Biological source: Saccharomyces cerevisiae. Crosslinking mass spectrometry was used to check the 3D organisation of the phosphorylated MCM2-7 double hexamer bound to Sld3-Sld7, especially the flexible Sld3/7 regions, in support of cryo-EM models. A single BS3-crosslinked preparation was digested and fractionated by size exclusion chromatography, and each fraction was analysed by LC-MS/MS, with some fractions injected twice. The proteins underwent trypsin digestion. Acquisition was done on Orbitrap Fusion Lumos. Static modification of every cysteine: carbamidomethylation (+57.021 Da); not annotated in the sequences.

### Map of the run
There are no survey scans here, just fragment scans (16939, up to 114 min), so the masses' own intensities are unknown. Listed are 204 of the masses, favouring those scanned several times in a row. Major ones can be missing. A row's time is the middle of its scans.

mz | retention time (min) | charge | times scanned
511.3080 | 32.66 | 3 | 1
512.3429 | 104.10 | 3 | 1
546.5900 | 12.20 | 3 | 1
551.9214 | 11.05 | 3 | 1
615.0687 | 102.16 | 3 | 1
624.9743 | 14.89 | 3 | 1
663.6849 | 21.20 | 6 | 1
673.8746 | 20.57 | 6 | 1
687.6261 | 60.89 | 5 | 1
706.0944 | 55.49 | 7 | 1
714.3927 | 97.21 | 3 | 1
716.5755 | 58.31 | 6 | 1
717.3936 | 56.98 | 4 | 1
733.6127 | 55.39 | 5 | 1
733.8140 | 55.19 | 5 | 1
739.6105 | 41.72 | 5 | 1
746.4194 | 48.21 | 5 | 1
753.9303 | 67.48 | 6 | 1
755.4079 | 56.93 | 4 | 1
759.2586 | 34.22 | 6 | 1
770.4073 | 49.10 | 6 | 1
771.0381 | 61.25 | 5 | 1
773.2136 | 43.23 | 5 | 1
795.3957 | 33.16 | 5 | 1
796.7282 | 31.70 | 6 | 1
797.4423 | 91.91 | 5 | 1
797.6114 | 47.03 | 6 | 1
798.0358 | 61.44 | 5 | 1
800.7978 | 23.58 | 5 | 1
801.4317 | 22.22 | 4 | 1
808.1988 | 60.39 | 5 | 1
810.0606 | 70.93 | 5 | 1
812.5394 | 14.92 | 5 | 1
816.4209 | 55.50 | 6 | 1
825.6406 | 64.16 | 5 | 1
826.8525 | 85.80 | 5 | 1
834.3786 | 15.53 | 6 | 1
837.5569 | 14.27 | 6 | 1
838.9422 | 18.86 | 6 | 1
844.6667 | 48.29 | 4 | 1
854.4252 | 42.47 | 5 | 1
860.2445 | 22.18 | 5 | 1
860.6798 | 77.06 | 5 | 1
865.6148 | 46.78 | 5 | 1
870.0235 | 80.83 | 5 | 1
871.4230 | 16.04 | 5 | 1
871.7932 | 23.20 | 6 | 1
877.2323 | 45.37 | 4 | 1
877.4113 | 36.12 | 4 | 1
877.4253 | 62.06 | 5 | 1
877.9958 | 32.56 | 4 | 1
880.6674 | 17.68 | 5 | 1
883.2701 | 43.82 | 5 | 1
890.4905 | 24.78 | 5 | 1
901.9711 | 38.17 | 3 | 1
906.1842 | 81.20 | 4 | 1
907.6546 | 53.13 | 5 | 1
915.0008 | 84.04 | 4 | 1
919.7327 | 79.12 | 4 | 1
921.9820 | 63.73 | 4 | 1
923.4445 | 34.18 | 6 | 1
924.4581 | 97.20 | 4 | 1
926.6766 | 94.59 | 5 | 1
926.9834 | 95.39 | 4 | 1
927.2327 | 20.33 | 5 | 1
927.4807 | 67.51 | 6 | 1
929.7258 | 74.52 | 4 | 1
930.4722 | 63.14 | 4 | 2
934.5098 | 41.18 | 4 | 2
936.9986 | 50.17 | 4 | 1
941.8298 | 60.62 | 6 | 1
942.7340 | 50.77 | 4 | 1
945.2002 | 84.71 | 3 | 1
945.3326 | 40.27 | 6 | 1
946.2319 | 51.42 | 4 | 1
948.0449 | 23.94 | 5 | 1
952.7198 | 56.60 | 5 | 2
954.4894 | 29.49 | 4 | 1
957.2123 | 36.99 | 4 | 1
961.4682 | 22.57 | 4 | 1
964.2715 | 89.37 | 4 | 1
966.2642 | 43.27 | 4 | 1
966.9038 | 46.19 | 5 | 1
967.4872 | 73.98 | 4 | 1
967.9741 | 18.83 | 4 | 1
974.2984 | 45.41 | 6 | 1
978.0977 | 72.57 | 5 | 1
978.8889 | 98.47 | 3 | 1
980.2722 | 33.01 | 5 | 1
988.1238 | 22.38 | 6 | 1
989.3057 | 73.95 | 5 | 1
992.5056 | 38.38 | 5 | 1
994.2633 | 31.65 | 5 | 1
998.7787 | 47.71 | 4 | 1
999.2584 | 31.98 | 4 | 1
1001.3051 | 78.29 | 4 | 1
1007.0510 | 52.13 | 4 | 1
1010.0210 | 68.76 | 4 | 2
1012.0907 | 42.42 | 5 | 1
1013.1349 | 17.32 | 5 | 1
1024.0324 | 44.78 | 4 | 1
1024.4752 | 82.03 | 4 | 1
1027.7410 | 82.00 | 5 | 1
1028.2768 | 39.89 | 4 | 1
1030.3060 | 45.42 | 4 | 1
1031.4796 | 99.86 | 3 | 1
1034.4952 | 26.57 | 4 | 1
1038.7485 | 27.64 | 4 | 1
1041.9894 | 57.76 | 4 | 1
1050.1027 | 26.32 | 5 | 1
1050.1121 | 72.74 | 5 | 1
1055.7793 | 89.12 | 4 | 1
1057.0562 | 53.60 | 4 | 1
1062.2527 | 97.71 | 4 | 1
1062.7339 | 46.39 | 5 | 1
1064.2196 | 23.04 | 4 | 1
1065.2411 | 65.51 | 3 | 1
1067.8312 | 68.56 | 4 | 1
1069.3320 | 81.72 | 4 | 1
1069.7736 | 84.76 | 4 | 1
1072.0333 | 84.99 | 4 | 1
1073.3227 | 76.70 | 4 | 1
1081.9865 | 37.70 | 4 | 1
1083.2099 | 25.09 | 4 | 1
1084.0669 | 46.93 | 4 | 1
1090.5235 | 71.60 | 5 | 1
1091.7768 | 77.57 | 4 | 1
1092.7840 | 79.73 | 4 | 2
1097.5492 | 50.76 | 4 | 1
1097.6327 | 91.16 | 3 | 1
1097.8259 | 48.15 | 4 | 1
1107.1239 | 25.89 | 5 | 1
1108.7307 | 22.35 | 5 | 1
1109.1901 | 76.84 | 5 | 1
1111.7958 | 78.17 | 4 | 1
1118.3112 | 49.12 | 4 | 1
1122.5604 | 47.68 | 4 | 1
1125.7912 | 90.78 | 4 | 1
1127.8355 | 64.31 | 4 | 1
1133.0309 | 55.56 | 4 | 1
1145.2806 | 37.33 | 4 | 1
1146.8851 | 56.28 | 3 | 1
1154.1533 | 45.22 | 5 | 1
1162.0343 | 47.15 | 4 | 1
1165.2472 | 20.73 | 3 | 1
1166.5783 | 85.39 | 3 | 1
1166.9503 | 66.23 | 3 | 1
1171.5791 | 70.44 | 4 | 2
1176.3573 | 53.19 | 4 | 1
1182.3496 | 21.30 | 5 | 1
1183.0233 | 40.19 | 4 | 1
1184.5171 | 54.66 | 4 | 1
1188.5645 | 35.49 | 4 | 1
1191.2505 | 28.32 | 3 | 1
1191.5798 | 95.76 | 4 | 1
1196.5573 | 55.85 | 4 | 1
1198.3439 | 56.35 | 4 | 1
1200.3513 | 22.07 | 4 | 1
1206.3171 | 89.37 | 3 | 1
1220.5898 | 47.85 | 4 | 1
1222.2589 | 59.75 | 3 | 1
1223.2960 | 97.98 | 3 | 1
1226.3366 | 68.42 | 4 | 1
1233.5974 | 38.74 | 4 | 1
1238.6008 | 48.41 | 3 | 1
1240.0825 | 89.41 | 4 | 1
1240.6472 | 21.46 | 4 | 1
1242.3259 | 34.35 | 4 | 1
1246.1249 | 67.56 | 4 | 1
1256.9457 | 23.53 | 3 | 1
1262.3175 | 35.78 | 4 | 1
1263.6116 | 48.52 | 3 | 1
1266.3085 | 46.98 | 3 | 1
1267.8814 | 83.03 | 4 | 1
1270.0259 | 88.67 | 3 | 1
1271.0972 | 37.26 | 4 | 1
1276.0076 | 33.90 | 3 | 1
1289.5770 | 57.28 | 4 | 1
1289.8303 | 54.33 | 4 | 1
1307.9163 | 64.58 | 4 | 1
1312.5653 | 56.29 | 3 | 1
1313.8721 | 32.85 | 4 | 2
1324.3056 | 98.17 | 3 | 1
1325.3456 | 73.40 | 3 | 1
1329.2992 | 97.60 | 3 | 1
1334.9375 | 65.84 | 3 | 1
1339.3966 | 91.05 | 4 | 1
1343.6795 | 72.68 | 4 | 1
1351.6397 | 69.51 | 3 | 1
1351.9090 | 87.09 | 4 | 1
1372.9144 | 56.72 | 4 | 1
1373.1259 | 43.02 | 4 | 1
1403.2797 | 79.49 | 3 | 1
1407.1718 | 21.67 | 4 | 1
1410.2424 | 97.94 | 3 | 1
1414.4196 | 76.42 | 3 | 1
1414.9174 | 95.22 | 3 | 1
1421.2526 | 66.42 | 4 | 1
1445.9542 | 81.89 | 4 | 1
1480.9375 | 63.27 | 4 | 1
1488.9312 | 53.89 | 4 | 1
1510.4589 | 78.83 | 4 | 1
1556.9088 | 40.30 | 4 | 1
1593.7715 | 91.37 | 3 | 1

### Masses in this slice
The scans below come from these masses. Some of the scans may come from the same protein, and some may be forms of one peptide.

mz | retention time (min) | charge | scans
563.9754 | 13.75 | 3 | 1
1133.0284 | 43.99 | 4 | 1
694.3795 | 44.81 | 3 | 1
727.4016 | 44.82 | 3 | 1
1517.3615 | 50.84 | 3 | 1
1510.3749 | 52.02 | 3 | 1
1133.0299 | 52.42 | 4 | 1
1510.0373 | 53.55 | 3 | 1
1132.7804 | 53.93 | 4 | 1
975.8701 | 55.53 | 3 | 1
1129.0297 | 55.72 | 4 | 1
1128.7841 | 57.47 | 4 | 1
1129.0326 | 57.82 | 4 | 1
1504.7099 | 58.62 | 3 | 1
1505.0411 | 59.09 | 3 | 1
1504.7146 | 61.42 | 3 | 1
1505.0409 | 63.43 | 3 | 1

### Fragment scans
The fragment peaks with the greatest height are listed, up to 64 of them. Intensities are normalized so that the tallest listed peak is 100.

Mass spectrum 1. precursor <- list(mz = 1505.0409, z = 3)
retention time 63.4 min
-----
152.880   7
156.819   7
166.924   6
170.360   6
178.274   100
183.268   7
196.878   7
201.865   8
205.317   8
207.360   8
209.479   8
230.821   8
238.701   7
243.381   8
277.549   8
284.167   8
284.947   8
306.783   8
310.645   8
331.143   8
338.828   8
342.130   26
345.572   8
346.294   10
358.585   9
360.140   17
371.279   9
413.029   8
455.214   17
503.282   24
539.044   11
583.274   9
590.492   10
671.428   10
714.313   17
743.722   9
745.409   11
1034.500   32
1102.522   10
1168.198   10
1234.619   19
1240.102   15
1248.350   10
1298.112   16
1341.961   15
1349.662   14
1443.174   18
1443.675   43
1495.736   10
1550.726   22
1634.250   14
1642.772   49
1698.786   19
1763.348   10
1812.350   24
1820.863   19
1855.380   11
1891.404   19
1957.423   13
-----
Putative peptide: ETELQMAANLQANNVYQDNERDQEVFLN(+0.98)SLSSDEINELK
Conf.: fair, 80%
Fragment annotation:
503.28	y4+
745.41	y6+
1034.50	y9+
1234.62	y11+
1349.66	y12+
1298.11	y22++
1443.68	y24++
1642.77	y28++
1763.35	y30++
1891.40	y33++
360.14	b3+
1820.86	y16-NH3+
1634.25	y28-NH3++
342.13	b3-H2O+
455.21	b4-H2O+
583.27	b5-H2O+
714.31	b6-H2O+
331.14	QMA internal

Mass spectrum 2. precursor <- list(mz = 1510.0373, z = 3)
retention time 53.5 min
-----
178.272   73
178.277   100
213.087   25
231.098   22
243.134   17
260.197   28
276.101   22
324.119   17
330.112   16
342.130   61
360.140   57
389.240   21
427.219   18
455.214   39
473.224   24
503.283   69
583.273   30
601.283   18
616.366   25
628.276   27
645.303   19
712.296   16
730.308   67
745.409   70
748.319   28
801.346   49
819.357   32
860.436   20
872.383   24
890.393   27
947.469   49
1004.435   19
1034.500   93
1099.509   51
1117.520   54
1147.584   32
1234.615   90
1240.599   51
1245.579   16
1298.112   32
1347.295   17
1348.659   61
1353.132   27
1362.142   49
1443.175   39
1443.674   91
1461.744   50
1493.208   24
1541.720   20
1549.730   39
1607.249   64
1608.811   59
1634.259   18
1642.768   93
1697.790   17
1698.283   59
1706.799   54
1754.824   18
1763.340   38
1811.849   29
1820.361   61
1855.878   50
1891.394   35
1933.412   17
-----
Putative peptide: ETELQM(+15.99)AANLQANNVYQDNERDQEVFLNSLSSDEINELK
Conf.: firm, 99%
Fragment annotation:
260.20	y2+
389.24	y3+
503.28	y4+
616.37	y5+
745.41	y6+
860.44	y7+
947.47	y8+
1034.50	y9+
1147.58	y10+
1234.62	y11+
1348.66	y12+
1461.74	y13+
1608.81	y14+
1443.18	y24++
1549.73	y26++
231.10	b2+
360.14	b3+
473.22	b4+
601.28	b5+
748.32	b6+
819.36	b7+
890.39	b8+
1004.44	b9+
1117.52	b10+
1245.58	b11+
1353.13	y23-NH3++
1697.79	y29-NH3++
213.09	b2-H2O+
342.13	b3-H2O+
455.21	b4-H2O+
583.27	b5-H2O+
730.31	b6-H2O+
801.35	b7-H2O+
872.38	b8-H2O+
1099.51	b10-H2O+
243.13	EL internal
276.10	QM(+15.99) internal
1443.67	y24++ iso1
1698.28	y29-NH3++ iso1

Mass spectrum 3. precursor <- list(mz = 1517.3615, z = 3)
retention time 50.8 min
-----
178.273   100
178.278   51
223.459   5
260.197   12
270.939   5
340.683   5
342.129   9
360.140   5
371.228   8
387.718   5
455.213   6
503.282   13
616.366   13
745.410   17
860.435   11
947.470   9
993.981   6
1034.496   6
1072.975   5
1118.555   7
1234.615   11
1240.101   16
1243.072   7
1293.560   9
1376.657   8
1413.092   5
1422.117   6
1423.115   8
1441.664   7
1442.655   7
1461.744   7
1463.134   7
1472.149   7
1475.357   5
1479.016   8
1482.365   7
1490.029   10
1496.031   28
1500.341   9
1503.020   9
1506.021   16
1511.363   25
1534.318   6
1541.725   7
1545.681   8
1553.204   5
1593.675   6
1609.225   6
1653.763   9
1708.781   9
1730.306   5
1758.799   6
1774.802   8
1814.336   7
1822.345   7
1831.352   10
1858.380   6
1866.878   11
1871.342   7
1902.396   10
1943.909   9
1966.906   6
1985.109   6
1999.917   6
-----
Putative peptide: ETELQMAANLQANNVYQDNERDQEVFLNSLSSDEINELK and a potassium ion in place of a proton (+37.956 Da), position not fixed by the fragments
Conf.: tentative, 40%
Fragment annotation:
260.20	y2+
503.28	y4+
616.37	y5+
745.41	y6+
860.44	y7+
947.47	y8+
1034.50	y9+
1234.62	y11+
1461.74	y13+
1118.56	y19++
1240.10	y21++
360.14	b3+
1293.56	b22++
1758.80	b30++
371.23	y3-H2O+
342.13	b3-H2O+
455.21	b4-H2O+
1413.09	b24-H2O++
1463.13	b25-NH3++
1511.36	parent-H2O+++

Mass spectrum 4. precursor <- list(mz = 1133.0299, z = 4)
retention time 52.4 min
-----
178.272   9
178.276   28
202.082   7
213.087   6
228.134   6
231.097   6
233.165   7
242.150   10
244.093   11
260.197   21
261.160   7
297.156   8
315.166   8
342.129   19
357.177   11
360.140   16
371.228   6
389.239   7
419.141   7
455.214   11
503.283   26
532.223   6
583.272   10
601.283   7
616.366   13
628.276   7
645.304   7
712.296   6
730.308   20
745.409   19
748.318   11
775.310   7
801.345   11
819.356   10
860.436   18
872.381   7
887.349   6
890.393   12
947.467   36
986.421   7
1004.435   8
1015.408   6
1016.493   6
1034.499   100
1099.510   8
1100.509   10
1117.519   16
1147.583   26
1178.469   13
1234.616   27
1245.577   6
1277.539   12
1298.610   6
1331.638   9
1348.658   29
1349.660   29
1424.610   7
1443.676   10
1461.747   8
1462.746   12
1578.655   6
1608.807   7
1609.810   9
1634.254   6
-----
Compared with scan 2, this peptide measures about 1.00 Da heavier. Recurring here: scan 2's y7+, y8+, y9+, y10+, y11+, y12+, y13+ and y14+. Shifted by that mass, divided by the ion's charge: scan 2's y24++ to 1443.68.
Putative peptide: ETELQM(+15.99)AANLQANNVYQDNER(+0.98)DQEVFLNSLSSDEINELK
Conf.: good, 95%
Fragment annotation:
260.20	y2+
389.24	y3+
503.28	y4+
616.37	y5+
745.41	y6+
860.44	y7+
947.47	y8+
1034.50	y9+
1147.58	y10+
1234.62	y11+
1348.66	y12+
1461.75	y13+
1608.81	y14+
1443.68	y24++
231.10	b2+
360.14	b3+
601.28	b5+
748.32	b6+
819.36	b7+
890.39	b8+
1004.44	b9+
1117.52	b10+
1245.58	b11+
371.23	y3-H2O+
1016.49	y9-H2O+
1331.64	y12-NH3+
1634.25	y28-NH3++
213.09	b2-H2O+
342.13	b3-H2O+
455.21	b4-H2O+
583.27	b5-H2O+
730.31	b6-H2O+
801.35	b7-H2O+
872.38	b8-H2O+
986.42	b9-H2O+
1099.51	b10-H2O+
1298.61	b12-H2O+
202.08	NS internal
228.13	NL internal
233.17	FL-CO internal
242.15	LQ internal
244.09	QD internal
261.16	FL internal
297.16	LNS-H2O internal
315.17	LNS internal
357.18	QEV internal
419.14	SSDE internal
1100.51	b10-H2O+ iso1
1349.66	y12+ iso1
1462.75	y13+ iso1
1609.81	y14+ iso1

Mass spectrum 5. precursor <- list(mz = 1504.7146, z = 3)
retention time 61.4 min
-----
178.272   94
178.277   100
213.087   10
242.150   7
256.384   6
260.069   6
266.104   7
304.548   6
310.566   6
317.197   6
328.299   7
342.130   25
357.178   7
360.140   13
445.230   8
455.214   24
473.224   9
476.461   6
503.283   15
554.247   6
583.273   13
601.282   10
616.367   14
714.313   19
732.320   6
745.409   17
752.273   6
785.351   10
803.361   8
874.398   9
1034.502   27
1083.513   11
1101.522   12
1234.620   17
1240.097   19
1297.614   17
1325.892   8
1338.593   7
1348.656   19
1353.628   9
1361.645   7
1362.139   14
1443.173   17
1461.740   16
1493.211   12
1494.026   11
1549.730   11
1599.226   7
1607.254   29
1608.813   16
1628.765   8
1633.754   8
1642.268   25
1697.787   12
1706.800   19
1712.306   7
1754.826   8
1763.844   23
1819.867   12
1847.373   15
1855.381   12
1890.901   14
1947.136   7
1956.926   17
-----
Against scan 2, this peptide measures about 15.97 Da lighter. Recurring here: scan 2's y6+, y9+, y11+, y12+, y13+, y14+, y24++ and y26++.
Putative peptide: ETELQMAANLQANNVYQDNERDQEVFLNSLSSDEINELK
Conf.: firm, 99%
Fragment annotation:
503.28	y4+
616.37	y5+
745.41	y6+
1034.50	y9+
1234.62	y11+
1348.66	y12+
1461.74	y13+
1608.81	y14+
1240.10	y21++
1297.61	y22++
1361.65	y23++
1443.17	y24++
1549.73	y26++
1642.27	y28++
1819.87	y31++
1855.38	y32++
1890.90	y33++
360.14	b3+
473.22	b4+
601.28	b5+
732.32	b6+
803.36	b7+
874.40	b8+
1101.52	b10+
1338.59	b23++
1633.75	y28-NH3++
1697.79	y29-NH3++
213.09	b2-H2O+
342.13	b3-H2O+
455.21	b4-H2O+
583.27	b5-H2O+
714.31	b6-H2O+
785.35	b7-H2O+
1083.51	b10-H2O+
445.23	a4+
242.15	LQ internal
357.18	QEV internal
1362.14	y23++ iso1

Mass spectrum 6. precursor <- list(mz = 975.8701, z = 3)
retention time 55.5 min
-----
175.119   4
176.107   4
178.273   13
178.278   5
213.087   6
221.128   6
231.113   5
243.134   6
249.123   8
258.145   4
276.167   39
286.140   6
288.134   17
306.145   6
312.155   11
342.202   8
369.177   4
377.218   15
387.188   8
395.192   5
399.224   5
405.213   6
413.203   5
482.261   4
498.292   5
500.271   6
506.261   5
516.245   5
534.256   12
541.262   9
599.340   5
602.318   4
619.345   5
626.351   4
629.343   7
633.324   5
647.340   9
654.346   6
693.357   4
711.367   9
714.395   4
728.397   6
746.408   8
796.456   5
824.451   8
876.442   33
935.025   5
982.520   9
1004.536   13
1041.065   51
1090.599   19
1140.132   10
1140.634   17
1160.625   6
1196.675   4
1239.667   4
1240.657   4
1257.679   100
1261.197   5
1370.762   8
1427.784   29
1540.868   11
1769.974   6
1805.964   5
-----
Putative peptide: FTGVEIVVPDVTQLGLPGVKPSSTLDTR
Conf.: firm, 99%
Fragment annotation:
175.12	y1+
276.17	y2+
876.44	y8+
1004.54	y9+
1160.63	y11+
629.34	y12++
1370.76	y13+
1427.78	y14+
714.40	y14++
1540.87	y15+
1769.97	y17+
935.03	y18++
1041.07	y20++
1090.60	y21++
1140.13	y22++
1196.68	y23++
1261.20	y24++
249.12	b2+
306.15	b3+
405.21	b4+
534.26	b5+
647.34	b6+
746.41	b7+
1257.68	b12+
1240.66	y12-NH3+
231.11	b2-H2O+
288.13	b3-H2O+
516.25	b5-H2O+
728.40	b7-H2O+
1239.67	b12-H2O+
1805.96	b18-NH3+
221.13	a2+
377.22	a4+
506.26	a5+
619.35	a6+
213.09	PD internal
243.13	EI internal
258.15	TGV internal
286.14	GVE internal
312.16	VPD internal
342.20	VEI internal
387.19	TGVE internal
399.22	GVEI internal
413.20	PDVT internal
541.26	PDVTQ internal
654.35	PDVTQL internal
1140.63	y22++ iso1

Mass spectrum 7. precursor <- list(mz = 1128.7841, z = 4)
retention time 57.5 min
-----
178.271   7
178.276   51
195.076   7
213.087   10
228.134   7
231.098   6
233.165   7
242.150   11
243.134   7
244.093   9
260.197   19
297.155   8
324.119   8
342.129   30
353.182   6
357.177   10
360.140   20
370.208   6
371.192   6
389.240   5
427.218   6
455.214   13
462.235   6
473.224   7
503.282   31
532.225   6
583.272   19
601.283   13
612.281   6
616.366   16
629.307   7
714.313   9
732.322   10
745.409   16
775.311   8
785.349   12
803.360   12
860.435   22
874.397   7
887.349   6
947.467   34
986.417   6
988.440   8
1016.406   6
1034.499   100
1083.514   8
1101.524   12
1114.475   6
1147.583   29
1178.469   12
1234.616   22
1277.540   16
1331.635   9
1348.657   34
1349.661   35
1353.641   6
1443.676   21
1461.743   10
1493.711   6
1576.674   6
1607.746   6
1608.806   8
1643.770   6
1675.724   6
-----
Same neutral mass as scan 5, in a different charge state, but 4 min earlier. Recurring here: that scan's y4+, y5+, y6+, y9+, y11+, y12+, y13+ and y14+.
Putative peptide: ETELQMAANLQANNVYQDNERDQEVFLNSLSSDEINELK
Conf.: firm, 99%
Fragment annotation:
260.20	y2+
389.24	y3+
503.28	y4+
616.37	y5+
745.41	y6+
860.44	y7+
947.47	y8+
1034.50	y9+
1147.58	y10+
1234.62	y11+
1348.66	y12+
1461.74	y13+
1608.81	y14+
231.10	b2+
360.14	b3+
473.22	b4+
601.28	b5+
732.32	b6+
803.36	b7+
874.40	b8+
988.44	b9+
1101.52	b10+
1331.64	y12-NH3+
213.09	b2-H2O+
342.13	b3-H2O+
455.21	b4-H2O+
583.27	b5-H2O+
714.31	b6-H2O+
785.35	b7-H2O+
1083.51	b10-H2O+
228.13	NL internal
242.15	LQ internal
243.13	EL internal
244.09	QD internal
353.18	ELQ-H2O internal
357.18	QEV internal
370.21	AANL internal
371.19	ELQ internal
462.24	FLNS internal
1349.66	y12+ iso1

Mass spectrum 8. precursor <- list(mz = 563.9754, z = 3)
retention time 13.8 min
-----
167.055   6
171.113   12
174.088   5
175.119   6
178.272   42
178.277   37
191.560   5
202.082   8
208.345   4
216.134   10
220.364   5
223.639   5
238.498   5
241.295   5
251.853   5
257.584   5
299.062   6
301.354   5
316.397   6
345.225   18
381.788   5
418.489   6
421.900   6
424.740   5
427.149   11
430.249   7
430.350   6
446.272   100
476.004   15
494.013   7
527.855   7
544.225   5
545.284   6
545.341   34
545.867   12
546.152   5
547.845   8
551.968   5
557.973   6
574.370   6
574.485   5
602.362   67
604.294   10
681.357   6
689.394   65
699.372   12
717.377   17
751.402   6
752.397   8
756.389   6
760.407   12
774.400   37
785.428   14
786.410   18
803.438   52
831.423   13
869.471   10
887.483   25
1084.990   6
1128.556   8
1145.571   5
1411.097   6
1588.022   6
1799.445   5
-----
Putative peptide: GISKTTEGLNSGVTGLR
Conf.: firm, 99%
Fragment annotation:
175.12	y1+
345.23	y3+
446.27	y4+
223.64	y4++
545.34	y5+
602.36	y6+
689.39	y7+
803.44	y8+
760.41	y15++
171.11	b2+
717.38	b7+
774.40	b8+
887.48	b9+
1145.57	b12+
785.43	y8-H2O+
786.41	y8-NH3+
751.40	y15-H2O++
699.37	b7-H2O+
756.39	b8-H2O+
869.47	b9-H2O+
1128.56	b12-NH3+
557.97	parent-H2O+++
174.09	NS-CO internal
202.08	NS internal
216.13	SK internal

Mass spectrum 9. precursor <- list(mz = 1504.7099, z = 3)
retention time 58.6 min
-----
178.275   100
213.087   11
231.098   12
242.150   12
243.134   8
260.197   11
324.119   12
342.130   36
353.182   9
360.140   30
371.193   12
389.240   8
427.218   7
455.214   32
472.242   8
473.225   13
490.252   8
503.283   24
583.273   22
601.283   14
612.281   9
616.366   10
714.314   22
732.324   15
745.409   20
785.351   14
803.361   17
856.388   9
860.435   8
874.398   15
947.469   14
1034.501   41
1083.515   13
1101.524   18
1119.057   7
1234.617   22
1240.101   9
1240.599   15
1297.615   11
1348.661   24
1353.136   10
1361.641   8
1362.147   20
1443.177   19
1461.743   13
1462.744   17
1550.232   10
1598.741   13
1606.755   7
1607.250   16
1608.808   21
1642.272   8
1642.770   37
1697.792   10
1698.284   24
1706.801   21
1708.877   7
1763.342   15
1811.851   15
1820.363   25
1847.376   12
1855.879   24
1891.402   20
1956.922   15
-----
Same neutral mass as scan 7, at another charge. Shared peaks include scan 7's y6+, y7+, y8+, y9+, y11+, y12+, y13+ and y14+.
Putative peptide: ETELQMAANLQANNVYQDNERDQEVFLNSLSSDEINELK
Conf.: firm, 99%
Fragment annotation:
260.20	y2+
389.24	y3+
503.28	y4+
616.37	y5+
745.41	y6+
860.44	y7+
947.47	y8+
1034.50	y9+
1234.62	y11+
1348.66	y12+
1461.74	y13+
1608.81	y14+
1240.10	y21++
1297.62	y22++
1361.64	y23++
1443.18	y24++
1606.76	y27++
1642.27	y28++
231.10	b2+
360.14	b3+
473.23	b4+
601.28	b5+
732.32	b6+
803.36	b7+
874.40	b8+
1101.52	b10+
1353.14	y23-NH3++
1697.79	y29-NH3++
213.09	b2-H2O+
342.13	b3-H2O+
455.21	b4-H2O+
583.27	b5-H2O+
714.31	b6-H2O+
785.35	b7-H2O+
856.39	b8-H2O+
1083.52	b10-H2O+
242.15	LQ internal
243.13	EL internal
353.18	ELQ-H2O internal
371.19	ELQ internal
472.24	TELQ internal
1240.60	y21++ iso1
1362.15	y23++ iso1
1462.74	y13+ iso1
1607.25	y27++ iso1
1698.28	y29-NH3++ iso1

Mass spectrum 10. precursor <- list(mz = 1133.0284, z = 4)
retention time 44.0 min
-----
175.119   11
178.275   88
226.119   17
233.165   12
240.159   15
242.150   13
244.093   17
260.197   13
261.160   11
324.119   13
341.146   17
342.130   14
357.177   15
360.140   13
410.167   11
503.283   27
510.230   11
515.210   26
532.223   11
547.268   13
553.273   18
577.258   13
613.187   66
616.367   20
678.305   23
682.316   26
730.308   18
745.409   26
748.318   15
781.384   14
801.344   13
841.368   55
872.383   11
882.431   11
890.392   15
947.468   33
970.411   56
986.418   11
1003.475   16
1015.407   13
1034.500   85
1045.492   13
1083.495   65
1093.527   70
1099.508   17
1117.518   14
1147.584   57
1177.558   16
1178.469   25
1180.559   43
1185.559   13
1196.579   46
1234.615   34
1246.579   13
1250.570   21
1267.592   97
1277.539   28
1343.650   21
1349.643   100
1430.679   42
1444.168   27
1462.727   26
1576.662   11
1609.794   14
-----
The same precursor as scan 4, but 8 min earlier. A modification may sit on another residue here, which would move the fragments between the two sites. Recurring here: that scan's y2+, y4+, y5+, y6+, y8+, y9+, y10+ and y11+.
Putative peptide: ETELQM(+15.99)AANLQANNVYQDNERDQEVFLN(+0.98)SLSSDEINELK
Conf.: good, 90%
Fragment annotation:
260.20	y2+
503.28	y4+
616.37	y5+
745.41	y6+
947.47	y8+
1034.50	y9+
1147.58	y10+
1234.62	y11+
1349.64	y12+
1462.73	y13+
1609.79	y14+
360.14	b3+
748.32	b6+
890.39	b8+
1117.52	b10+
342.13	b3-H2O+
730.31	b6-H2O+
801.34	b7-H2O+
872.38	b8-H2O+
986.42	b9-H2O+
1099.51	b10-H2O+
357.18	QEV internal

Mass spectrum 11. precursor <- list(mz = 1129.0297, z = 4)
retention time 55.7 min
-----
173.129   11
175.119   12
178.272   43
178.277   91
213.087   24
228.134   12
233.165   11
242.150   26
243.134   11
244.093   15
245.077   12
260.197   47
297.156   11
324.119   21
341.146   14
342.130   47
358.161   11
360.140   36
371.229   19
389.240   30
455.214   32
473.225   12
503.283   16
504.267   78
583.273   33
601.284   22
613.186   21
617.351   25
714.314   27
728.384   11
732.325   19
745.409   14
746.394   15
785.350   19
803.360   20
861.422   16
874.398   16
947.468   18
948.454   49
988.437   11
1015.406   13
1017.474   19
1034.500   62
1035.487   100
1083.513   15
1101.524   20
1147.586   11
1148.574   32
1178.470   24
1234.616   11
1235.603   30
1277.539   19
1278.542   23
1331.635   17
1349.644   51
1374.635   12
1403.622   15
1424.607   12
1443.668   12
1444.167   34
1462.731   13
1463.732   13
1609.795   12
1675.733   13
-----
Relative to scan 5, the neutral mass is about 0.97 Da heavier. Recurring here: that scan's b3+, b4+, b5+, b6+, b7+, b8+ and b10+. Moved by the same mass: that scan's y6+ to 746.39, y9+ to 1035.49, y11+ to 1235.60, y12+ to 1349.64, y13+ to 1462.73.
Putative peptide: ETELQMAANLQANNVYQDNERDQEVFLNSLSSDEIN(+0.98)ELK
Conf.: firm, 98%
Fragment annotation:
260.20	y2+
389.24	y3+
504.27	y4+
617.35	y5+
746.39	y6+
861.42	y7+
948.45	y8+
1035.49	y9+
1148.57	y10+
1235.60	y11+
1349.64	y12+
1462.73	y13+
1609.80	y14+
1443.67	y24++
360.14	b3+
473.23	b4+
601.28	b5+
732.33	b6+
803.36	b7+
874.40	b8+
988.44	b9+
1101.52	b10+
371.23	y3-H2O+
728.38	y6-H2O+
1017.47	y9-H2O+
1331.64	y12-H2O+
213.09	b2-H2O+
342.13	b3-H2O+
455.21	b4-H2O+
583.27	b5-H2O+
714.31	b6-H2O+
785.35	b7-H2O+
1083.51	b10-H2O+
228.13	NL internal
242.15	LQ internal
243.13	EL internal
244.09	QD internal
245.08	DE internal
358.16	DEI internal
1444.17	y24++ iso1
1463.73	y13+ iso1

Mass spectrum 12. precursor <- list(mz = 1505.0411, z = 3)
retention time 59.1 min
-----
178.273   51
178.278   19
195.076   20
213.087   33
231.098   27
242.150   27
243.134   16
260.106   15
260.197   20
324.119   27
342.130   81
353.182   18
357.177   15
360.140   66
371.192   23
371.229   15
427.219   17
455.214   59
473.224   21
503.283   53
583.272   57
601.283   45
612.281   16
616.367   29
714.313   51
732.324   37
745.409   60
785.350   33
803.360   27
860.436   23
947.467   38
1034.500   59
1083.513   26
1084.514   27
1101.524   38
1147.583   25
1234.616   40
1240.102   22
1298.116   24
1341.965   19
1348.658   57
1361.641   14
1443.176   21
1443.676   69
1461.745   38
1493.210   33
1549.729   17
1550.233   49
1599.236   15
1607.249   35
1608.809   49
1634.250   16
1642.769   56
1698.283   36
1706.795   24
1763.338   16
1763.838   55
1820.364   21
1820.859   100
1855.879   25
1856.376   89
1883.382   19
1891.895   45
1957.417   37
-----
Same neutral mass as scan 11, at another charge, but 3 min later. A modification may sit on another residue here, which would move the fragments between the two sites. The peaks in common include that scan's b3+, b4+, b5+, b6+, b7+, b10+ and y2+.
Putative peptide: ETELQMAANLQAN(+0.98)NVYQDNERDQEVFLNSLSSDEINELK
Conf.: fair, 70%
Runners-up: ETELQMAANLQANN(+0.98)VYQDNERDQEVFLNSLSSDEINELK [speculative, 20%]
Fragment annotation, taking the likeliest candidate:
260.20	y2+
503.28	y4+
616.37	y5+
745.41	y6+
860.44	y7+
947.47	y8+
1034.50	y9+
1147.58	y10+
1234.62	y11+
1348.66	y12+
1461.75	y13+
1608.81	y14+
1240.10	y21++
1361.64	y23++
1443.18	y24++
1549.73	y26++
1607.25	y27++
1642.77	y28++
1706.80	y29++
1763.34	y30++
1820.36	y31++
1855.88	y32++
231.10	b2+
360.14	b3+
473.22	b4+
601.28	b5+
732.32	b6+
803.36	b7+
1101.52	b10+
371.23	y3-H2O+
1634.25	y28-NH3++
1698.28	y29-NH3++
213.09	b2-H2O+
342.13	b3-H2O+
455.21	b4-H2O+
583.27	b5-H2O+
714.31	b6-H2O+
785.35	b7-H2O+
1083.51	b10-H2O+
242.15	LQ internal
243.13	EL internal
260.11	QM internal
353.18	ELQ-H2O internal
357.18	QEV internal
371.19	ELQ internal
1084.51	b10-H2O+ iso1
1443.68	y24++ iso1
1550.23	y26++ iso1
1763.84	y30++ iso1
1856.38	y32++ iso1

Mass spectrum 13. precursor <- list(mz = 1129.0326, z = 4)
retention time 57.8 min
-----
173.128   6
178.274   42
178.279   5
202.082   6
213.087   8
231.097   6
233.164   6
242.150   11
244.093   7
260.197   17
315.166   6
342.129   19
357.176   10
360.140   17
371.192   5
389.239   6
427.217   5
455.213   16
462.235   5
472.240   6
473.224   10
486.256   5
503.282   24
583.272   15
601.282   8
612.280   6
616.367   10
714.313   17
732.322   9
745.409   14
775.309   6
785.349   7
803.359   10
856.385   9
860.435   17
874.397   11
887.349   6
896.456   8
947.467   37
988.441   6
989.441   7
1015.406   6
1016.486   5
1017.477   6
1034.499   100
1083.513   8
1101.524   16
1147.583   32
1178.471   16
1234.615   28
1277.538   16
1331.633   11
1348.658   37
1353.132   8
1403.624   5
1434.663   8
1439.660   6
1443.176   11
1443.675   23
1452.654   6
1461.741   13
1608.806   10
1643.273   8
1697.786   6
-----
Putative peptide: ETELQMAANLQANNVYQDNERDQEVFLNSLSSDEINELK picked at isotope +1
Conf.: tentative, 60%
Runners-up: ETELQMAANLQANNVYQDNER(+0.98)DQEVFLNSLSSDEINELK [speculative, 10%]; ETELQMAANLQAN(+0.98)NVYQDNERDQEVFLNSLSSDEINELK [speculative, 5%]; ETELQMAANLQANN(+0.98)VYQDNERDQEVFLNSLSSDEINELK [speculative, 5%]
Fragment annotation, taking the likeliest candidate:
260.20	y2+
389.24	y3+
503.28	y4+
616.37	y5+
745.41	y6+
860.44	y7+
947.47	y8+
1034.50	y9+
1147.58	y10+
1234.62	y11+
1348.66	y12+
1461.74	y13+
1608.81	y14+
1443.18	y24++
231.10	b2+
360.14	b3+
473.22	b4+
601.28	b5+
732.32	b6+
803.36	b7+
874.40	b8+
988.44	b9+
1101.52	b10+
1452.65	b25++
486.26	y4-NH3+
1016.49	y9-H2O+
1017.48	y9-NH3+
1331.63	y12-NH3+
1353.13	y23-NH3++
1434.66	y24-NH3++
1697.79	y29-NH3++
213.09	b2-H2O+
342.13	b3-H2O+
455.21	b4-H2O+
583.27	b5-H2O+
714.31	b6-H2O+
785.35	b7-H2O+
856.39	b8-H2O+
1083.51	b10-H2O+
202.08	NS internal
242.15	LQ internal
244.09	QD internal
315.17	LNS internal
357.18	QEV internal
371.19	ELQ internal
462.24	FLNS internal
472.24	TELQ internal
989.44	b9+ iso1
1443.68	y24++ iso1

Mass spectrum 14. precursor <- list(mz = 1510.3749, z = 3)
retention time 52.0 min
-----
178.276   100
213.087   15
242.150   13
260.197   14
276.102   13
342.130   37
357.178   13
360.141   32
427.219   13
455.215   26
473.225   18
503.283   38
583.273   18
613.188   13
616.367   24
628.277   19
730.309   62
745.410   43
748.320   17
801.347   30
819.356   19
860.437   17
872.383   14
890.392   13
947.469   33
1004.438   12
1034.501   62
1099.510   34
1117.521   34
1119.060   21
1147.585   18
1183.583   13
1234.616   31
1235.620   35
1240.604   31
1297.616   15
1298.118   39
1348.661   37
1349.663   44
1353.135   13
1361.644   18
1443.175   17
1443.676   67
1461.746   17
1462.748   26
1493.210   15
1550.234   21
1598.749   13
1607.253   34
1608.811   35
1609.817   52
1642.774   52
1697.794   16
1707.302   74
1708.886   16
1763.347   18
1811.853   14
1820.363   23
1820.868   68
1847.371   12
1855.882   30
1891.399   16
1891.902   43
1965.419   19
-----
Putative peptide: ETELQM(+15.99)AANLQANNVYQDNERDQ(+0.98)EVFLNSLSSDEINELK
Conf.: speculative, 35%
Runners-up: ETELQM(+15.99)AANLQANNVYQDN(+0.98)ERDQEVFLNSLSSDEINELK [speculative, 30%]; ETELQM(+15.99)AANLQANNVYQDNERDQEVFLN(+0.98)SLSSDEINELK [speculative, 10%]
Fragment annotation, taking the likeliest candidate:
260.20	y2+
503.28	y4+
616.37	y5+
745.41	y6+
860.44	y7+
947.47	y8+
1034.50	y9+
1147.59	y10+
1234.62	y11+
1348.66	y12+
1461.75	y13+
1608.81	y14+
1119.06	y19++
1183.58	y20++
1240.60	y21++
1298.12	y22++
1443.68	y24++
1493.21	y25++
1550.23	y26++
1607.25	y27++
1642.77	y28++
1763.35	y30++
1820.36	y31++
1855.88	y32++
1891.40	y33++
360.14	b3+
473.23	b4+
748.32	b6+
819.36	b7+
890.39	b8+
1004.44	b9+
1117.52	b10+
1353.14	y23-H2O++
1697.79	y29-H2O++
1811.85	y31-NH3++
1847.37	y32-NH3++
213.09	b2-H2O+
342.13	b3-H2O+
455.22	b4-H2O+
583.27	b5-H2O+
730.31	b6-H2O+
801.35	b7-H2O+
872.38	b8-H2O+
1099.51	b10-H2O+
242.15	LQ internal
276.10	QM(+15.99) internal
357.18	EIN internal
1235.62	y11+ iso1
1349.66	y12+ iso1
1462.75	y13+ iso1
1609.82	y14+ iso1
1820.87	y31++ iso1
1891.90	y33++ iso1

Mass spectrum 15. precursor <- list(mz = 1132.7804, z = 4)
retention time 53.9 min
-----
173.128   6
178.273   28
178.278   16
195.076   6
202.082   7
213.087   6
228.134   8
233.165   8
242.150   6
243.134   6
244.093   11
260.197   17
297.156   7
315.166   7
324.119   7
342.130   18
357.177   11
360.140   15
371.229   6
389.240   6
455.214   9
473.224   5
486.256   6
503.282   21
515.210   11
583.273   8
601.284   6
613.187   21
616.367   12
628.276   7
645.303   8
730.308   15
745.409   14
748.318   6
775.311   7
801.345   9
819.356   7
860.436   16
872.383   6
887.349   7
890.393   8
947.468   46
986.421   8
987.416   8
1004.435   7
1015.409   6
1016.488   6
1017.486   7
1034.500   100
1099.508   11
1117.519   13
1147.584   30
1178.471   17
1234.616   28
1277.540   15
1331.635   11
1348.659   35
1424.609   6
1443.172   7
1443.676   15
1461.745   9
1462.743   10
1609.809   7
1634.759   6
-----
Same neutral mass as scan 2, in a different charge state and at about the same time. Recurring here: that scan's y7+, y8+, y9+, y10+, y11+, y12+, y13+ and y24++.
Putative peptide: ETELQM(+15.99)AANLQANNVYQDNERDQEVFLNSLSSDEINELK
Conf.: firm, 99%
Fragment annotation:
260.20	y2+
389.24	y3+
503.28	y4+
616.37	y5+
745.41	y6+
860.44	y7+
947.47	y8+
1034.50	y9+
1147.58	y10+
1234.62	y11+
1348.66	y12+
1461.75	y13+
1443.17	y24++
360.14	b3+
473.22	b4+
601.28	b5+
748.32	b6+
819.36	b7+
890.39	b8+
1004.44	b9+
1117.52	b10+
371.23	y3-H2O+
486.26	y4-NH3+
1016.49	y9-H2O+
1331.64	y12-NH3+
213.09	b2-H2O+
342.13	b3-H2O+
455.21	b4-H2O+
583.27	b5-H2O+
730.31	b6-H2O+
801.35	b7-H2O+
872.38	b8-H2O+
986.42	b9-H2O+
987.42	b9-NH3+
1099.51	b10-H2O+
202.08	NS internal
228.13	NL internal
242.15	LQ internal
243.13	EL internal
244.09	QD internal
297.16	LNS-H2O internal
315.17	LNS internal
357.18	QEV internal
1017.49	y9-H2O+ iso1
1443.68	y24++ iso1
1462.74	y13+ iso1

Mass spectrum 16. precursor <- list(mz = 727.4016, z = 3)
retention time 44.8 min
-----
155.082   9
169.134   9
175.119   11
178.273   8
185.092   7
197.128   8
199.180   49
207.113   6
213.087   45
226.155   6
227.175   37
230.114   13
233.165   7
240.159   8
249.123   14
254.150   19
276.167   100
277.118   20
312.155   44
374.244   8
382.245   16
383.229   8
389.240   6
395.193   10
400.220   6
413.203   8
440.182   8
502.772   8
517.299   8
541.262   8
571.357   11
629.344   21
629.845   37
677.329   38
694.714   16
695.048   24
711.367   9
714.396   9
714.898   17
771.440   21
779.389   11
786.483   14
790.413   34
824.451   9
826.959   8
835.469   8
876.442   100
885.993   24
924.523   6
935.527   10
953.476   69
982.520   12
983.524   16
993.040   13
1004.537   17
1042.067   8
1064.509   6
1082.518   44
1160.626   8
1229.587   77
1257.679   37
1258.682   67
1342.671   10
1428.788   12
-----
Against scan 6, this peptide measures about 745.41 Da lighter. The peaks in common include that scan's y1+, y2+, y8+, y9+, y11+, y12++ and y14++.
Putative peptide: VPDVTQLGLPGVKPSSTLDTR
Conf.: firm, 98%
Fragment annotation:
175.12	y1+
276.17	y2+
779.39	y7+
876.44	y8+
1004.54	y9+
502.77	y9++
1160.63	y11+
1257.68	y12+
629.34	y12++
714.40	y14++
197.13	b2+
312.16	b3+
169.13	a2+
254.15	PGV internal
382.25	PGVK internal
400.22	TQLG internal
413.20	PDVT internal
541.26	PDVTQ internal

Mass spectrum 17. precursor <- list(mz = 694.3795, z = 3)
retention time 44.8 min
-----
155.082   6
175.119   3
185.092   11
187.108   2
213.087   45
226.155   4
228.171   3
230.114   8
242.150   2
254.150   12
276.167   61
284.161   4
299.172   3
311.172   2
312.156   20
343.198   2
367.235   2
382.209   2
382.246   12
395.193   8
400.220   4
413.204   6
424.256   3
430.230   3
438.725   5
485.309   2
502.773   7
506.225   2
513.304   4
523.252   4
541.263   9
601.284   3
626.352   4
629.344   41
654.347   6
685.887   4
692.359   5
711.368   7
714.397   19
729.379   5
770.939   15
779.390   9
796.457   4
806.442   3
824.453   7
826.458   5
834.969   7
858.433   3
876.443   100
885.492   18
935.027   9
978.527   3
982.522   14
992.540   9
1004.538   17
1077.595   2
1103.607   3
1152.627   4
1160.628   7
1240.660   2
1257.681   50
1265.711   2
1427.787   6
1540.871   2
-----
Relative to scan 16, this peptide measures about 99.07 Da lighter. The peaks in common include that scan's y7+, y8+, y9+, y9++, y11+, y12+, y12++ and y14++. Moved by the same mass: that scan's b3+ to 213.09 (b2+ here).
Putative peptide: PDVTQLGLPGVKPSSTLDTR
Conf.: firm, 99%
Fragment annotation:
175.12	y1+
276.17	y2+
692.36	y6+
779.39	y7+
876.44	y8+
438.73	y8++
1004.54	y9+
502.77	y9++
1103.61	y10+
1160.63	y11+
1257.68	y12+
629.34	y12++
685.89	y13++
1427.79	y14+
714.40	y14++
1540.87	y15+
770.94	y15++
834.97	y16++
885.49	y17++
935.03	y18++
992.54	y19++
213.09	b2+
312.16	b3+
413.20	b4+
541.26	b5+
654.35	b6+
711.37	b7+
824.45	b8+
978.53	b10+
1077.60	b11+
858.43	y8-H2O+
1240.66	y12-NH3+
826.46	y16-NH3++
395.19	b4-H2O+
523.25	b5-H2O+
806.44	b8-H2O+
185.09	a2+
284.16	a3+
626.35	a6+
796.46	a8+
155.08	PG internal
226.16	KP internal
228.17	VK internal
230.11	TQ internal
242.15	QL internal
254.15	PGV internal
299.17	QLG internal
343.20	TQL internal
367.24	LPGV internal
382.25	PGVK internal
400.22	TQLG internal
601.28	PSSTLD internal

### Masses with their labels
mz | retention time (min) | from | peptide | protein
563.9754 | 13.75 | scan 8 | GISKTTEGLNSGVTGLR | MCM6
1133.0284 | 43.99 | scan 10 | ETELQM(+15.99)AANLQANNVYQDNERDQEVFLN(+0.98)SLSSDEINELK | MCM6
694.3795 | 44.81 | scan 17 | PDVTQLGLPGVKPSSTLDTR | MCM6
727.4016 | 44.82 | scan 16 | VPDVTQLGLPGVKPSSTLDTR | MCM6
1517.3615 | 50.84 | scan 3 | ETELQMAANLQANNVYQDNERDQEVFLNSLSSDEINELK with a potassium ion in place of a proton (+37.956 Da) (unlocalised) (only a guess) | MCM6, if the peptide is right
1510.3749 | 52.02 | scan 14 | ETELQM(+15.99)AANLQANNVYQDNERDQ(+0.98)EVFLNSLSSDEINELK (only a guess) | MCM6, if the peptide is right
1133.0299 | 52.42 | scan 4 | ETELQM(+15.99)AANLQANNVYQDNER(+0.98)DQEVFLNSLSSDEINELK | MCM6
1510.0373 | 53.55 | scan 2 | ETELQM(+15.99)AANLQANNVYQDNERDQEVFLNSLSSDEINELK | MCM6
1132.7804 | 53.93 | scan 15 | ETELQM(+15.99)AANLQANNVYQDNERDQEVFLNSLSSDEINELK | MCM6
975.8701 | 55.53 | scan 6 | FTGVEIVVPDVTQLGLPGVKPSSTLDTR | MCM6
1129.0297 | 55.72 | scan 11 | ETELQMAANLQANNVYQDNERDQEVFLNSLSSDEIN(+0.98)ELK | MCM6
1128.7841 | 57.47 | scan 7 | ETELQMAANLQANNVYQDNERDQEVFLNSLSSDEINELK | MCM6
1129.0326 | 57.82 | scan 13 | ETELQMAANLQANNVYQDNERDQEVFLNSLSSDEINELK picked at isotope +1 (uncertain) | MCM6, if the peptide is right
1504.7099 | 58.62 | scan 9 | ETELQMAANLQANNVYQDNERDQEVFLNSLSSDEINELK | MCM6
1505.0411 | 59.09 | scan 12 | ETELQMAANLQAN(+0.98)NVYQDNERDQEVFLNSLSSDEINELK (site uncertain) | MCM6
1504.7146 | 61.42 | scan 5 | ETELQMAANLQANNVYQDNERDQEVFLNSLSSDEINELK | MCM6
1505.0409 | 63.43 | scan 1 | ETELQMAANLQANNVYQDNERDQEVFLN(+0.98)SLSSDEINELK (uncertain) | MCM6, if the peptide is right

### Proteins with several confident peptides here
- Scans 2, 4, 5, 6, 7, 8, 9, 10, 11, 12, 15, 16 and 17: 5 peptides of DNA replication licensing factor MCM6 (MCM6, P53091). These scans cover residues 397-441 and 479-517 of its 1017 residues. Scans 1, 3, 13 and 14 may belong here too.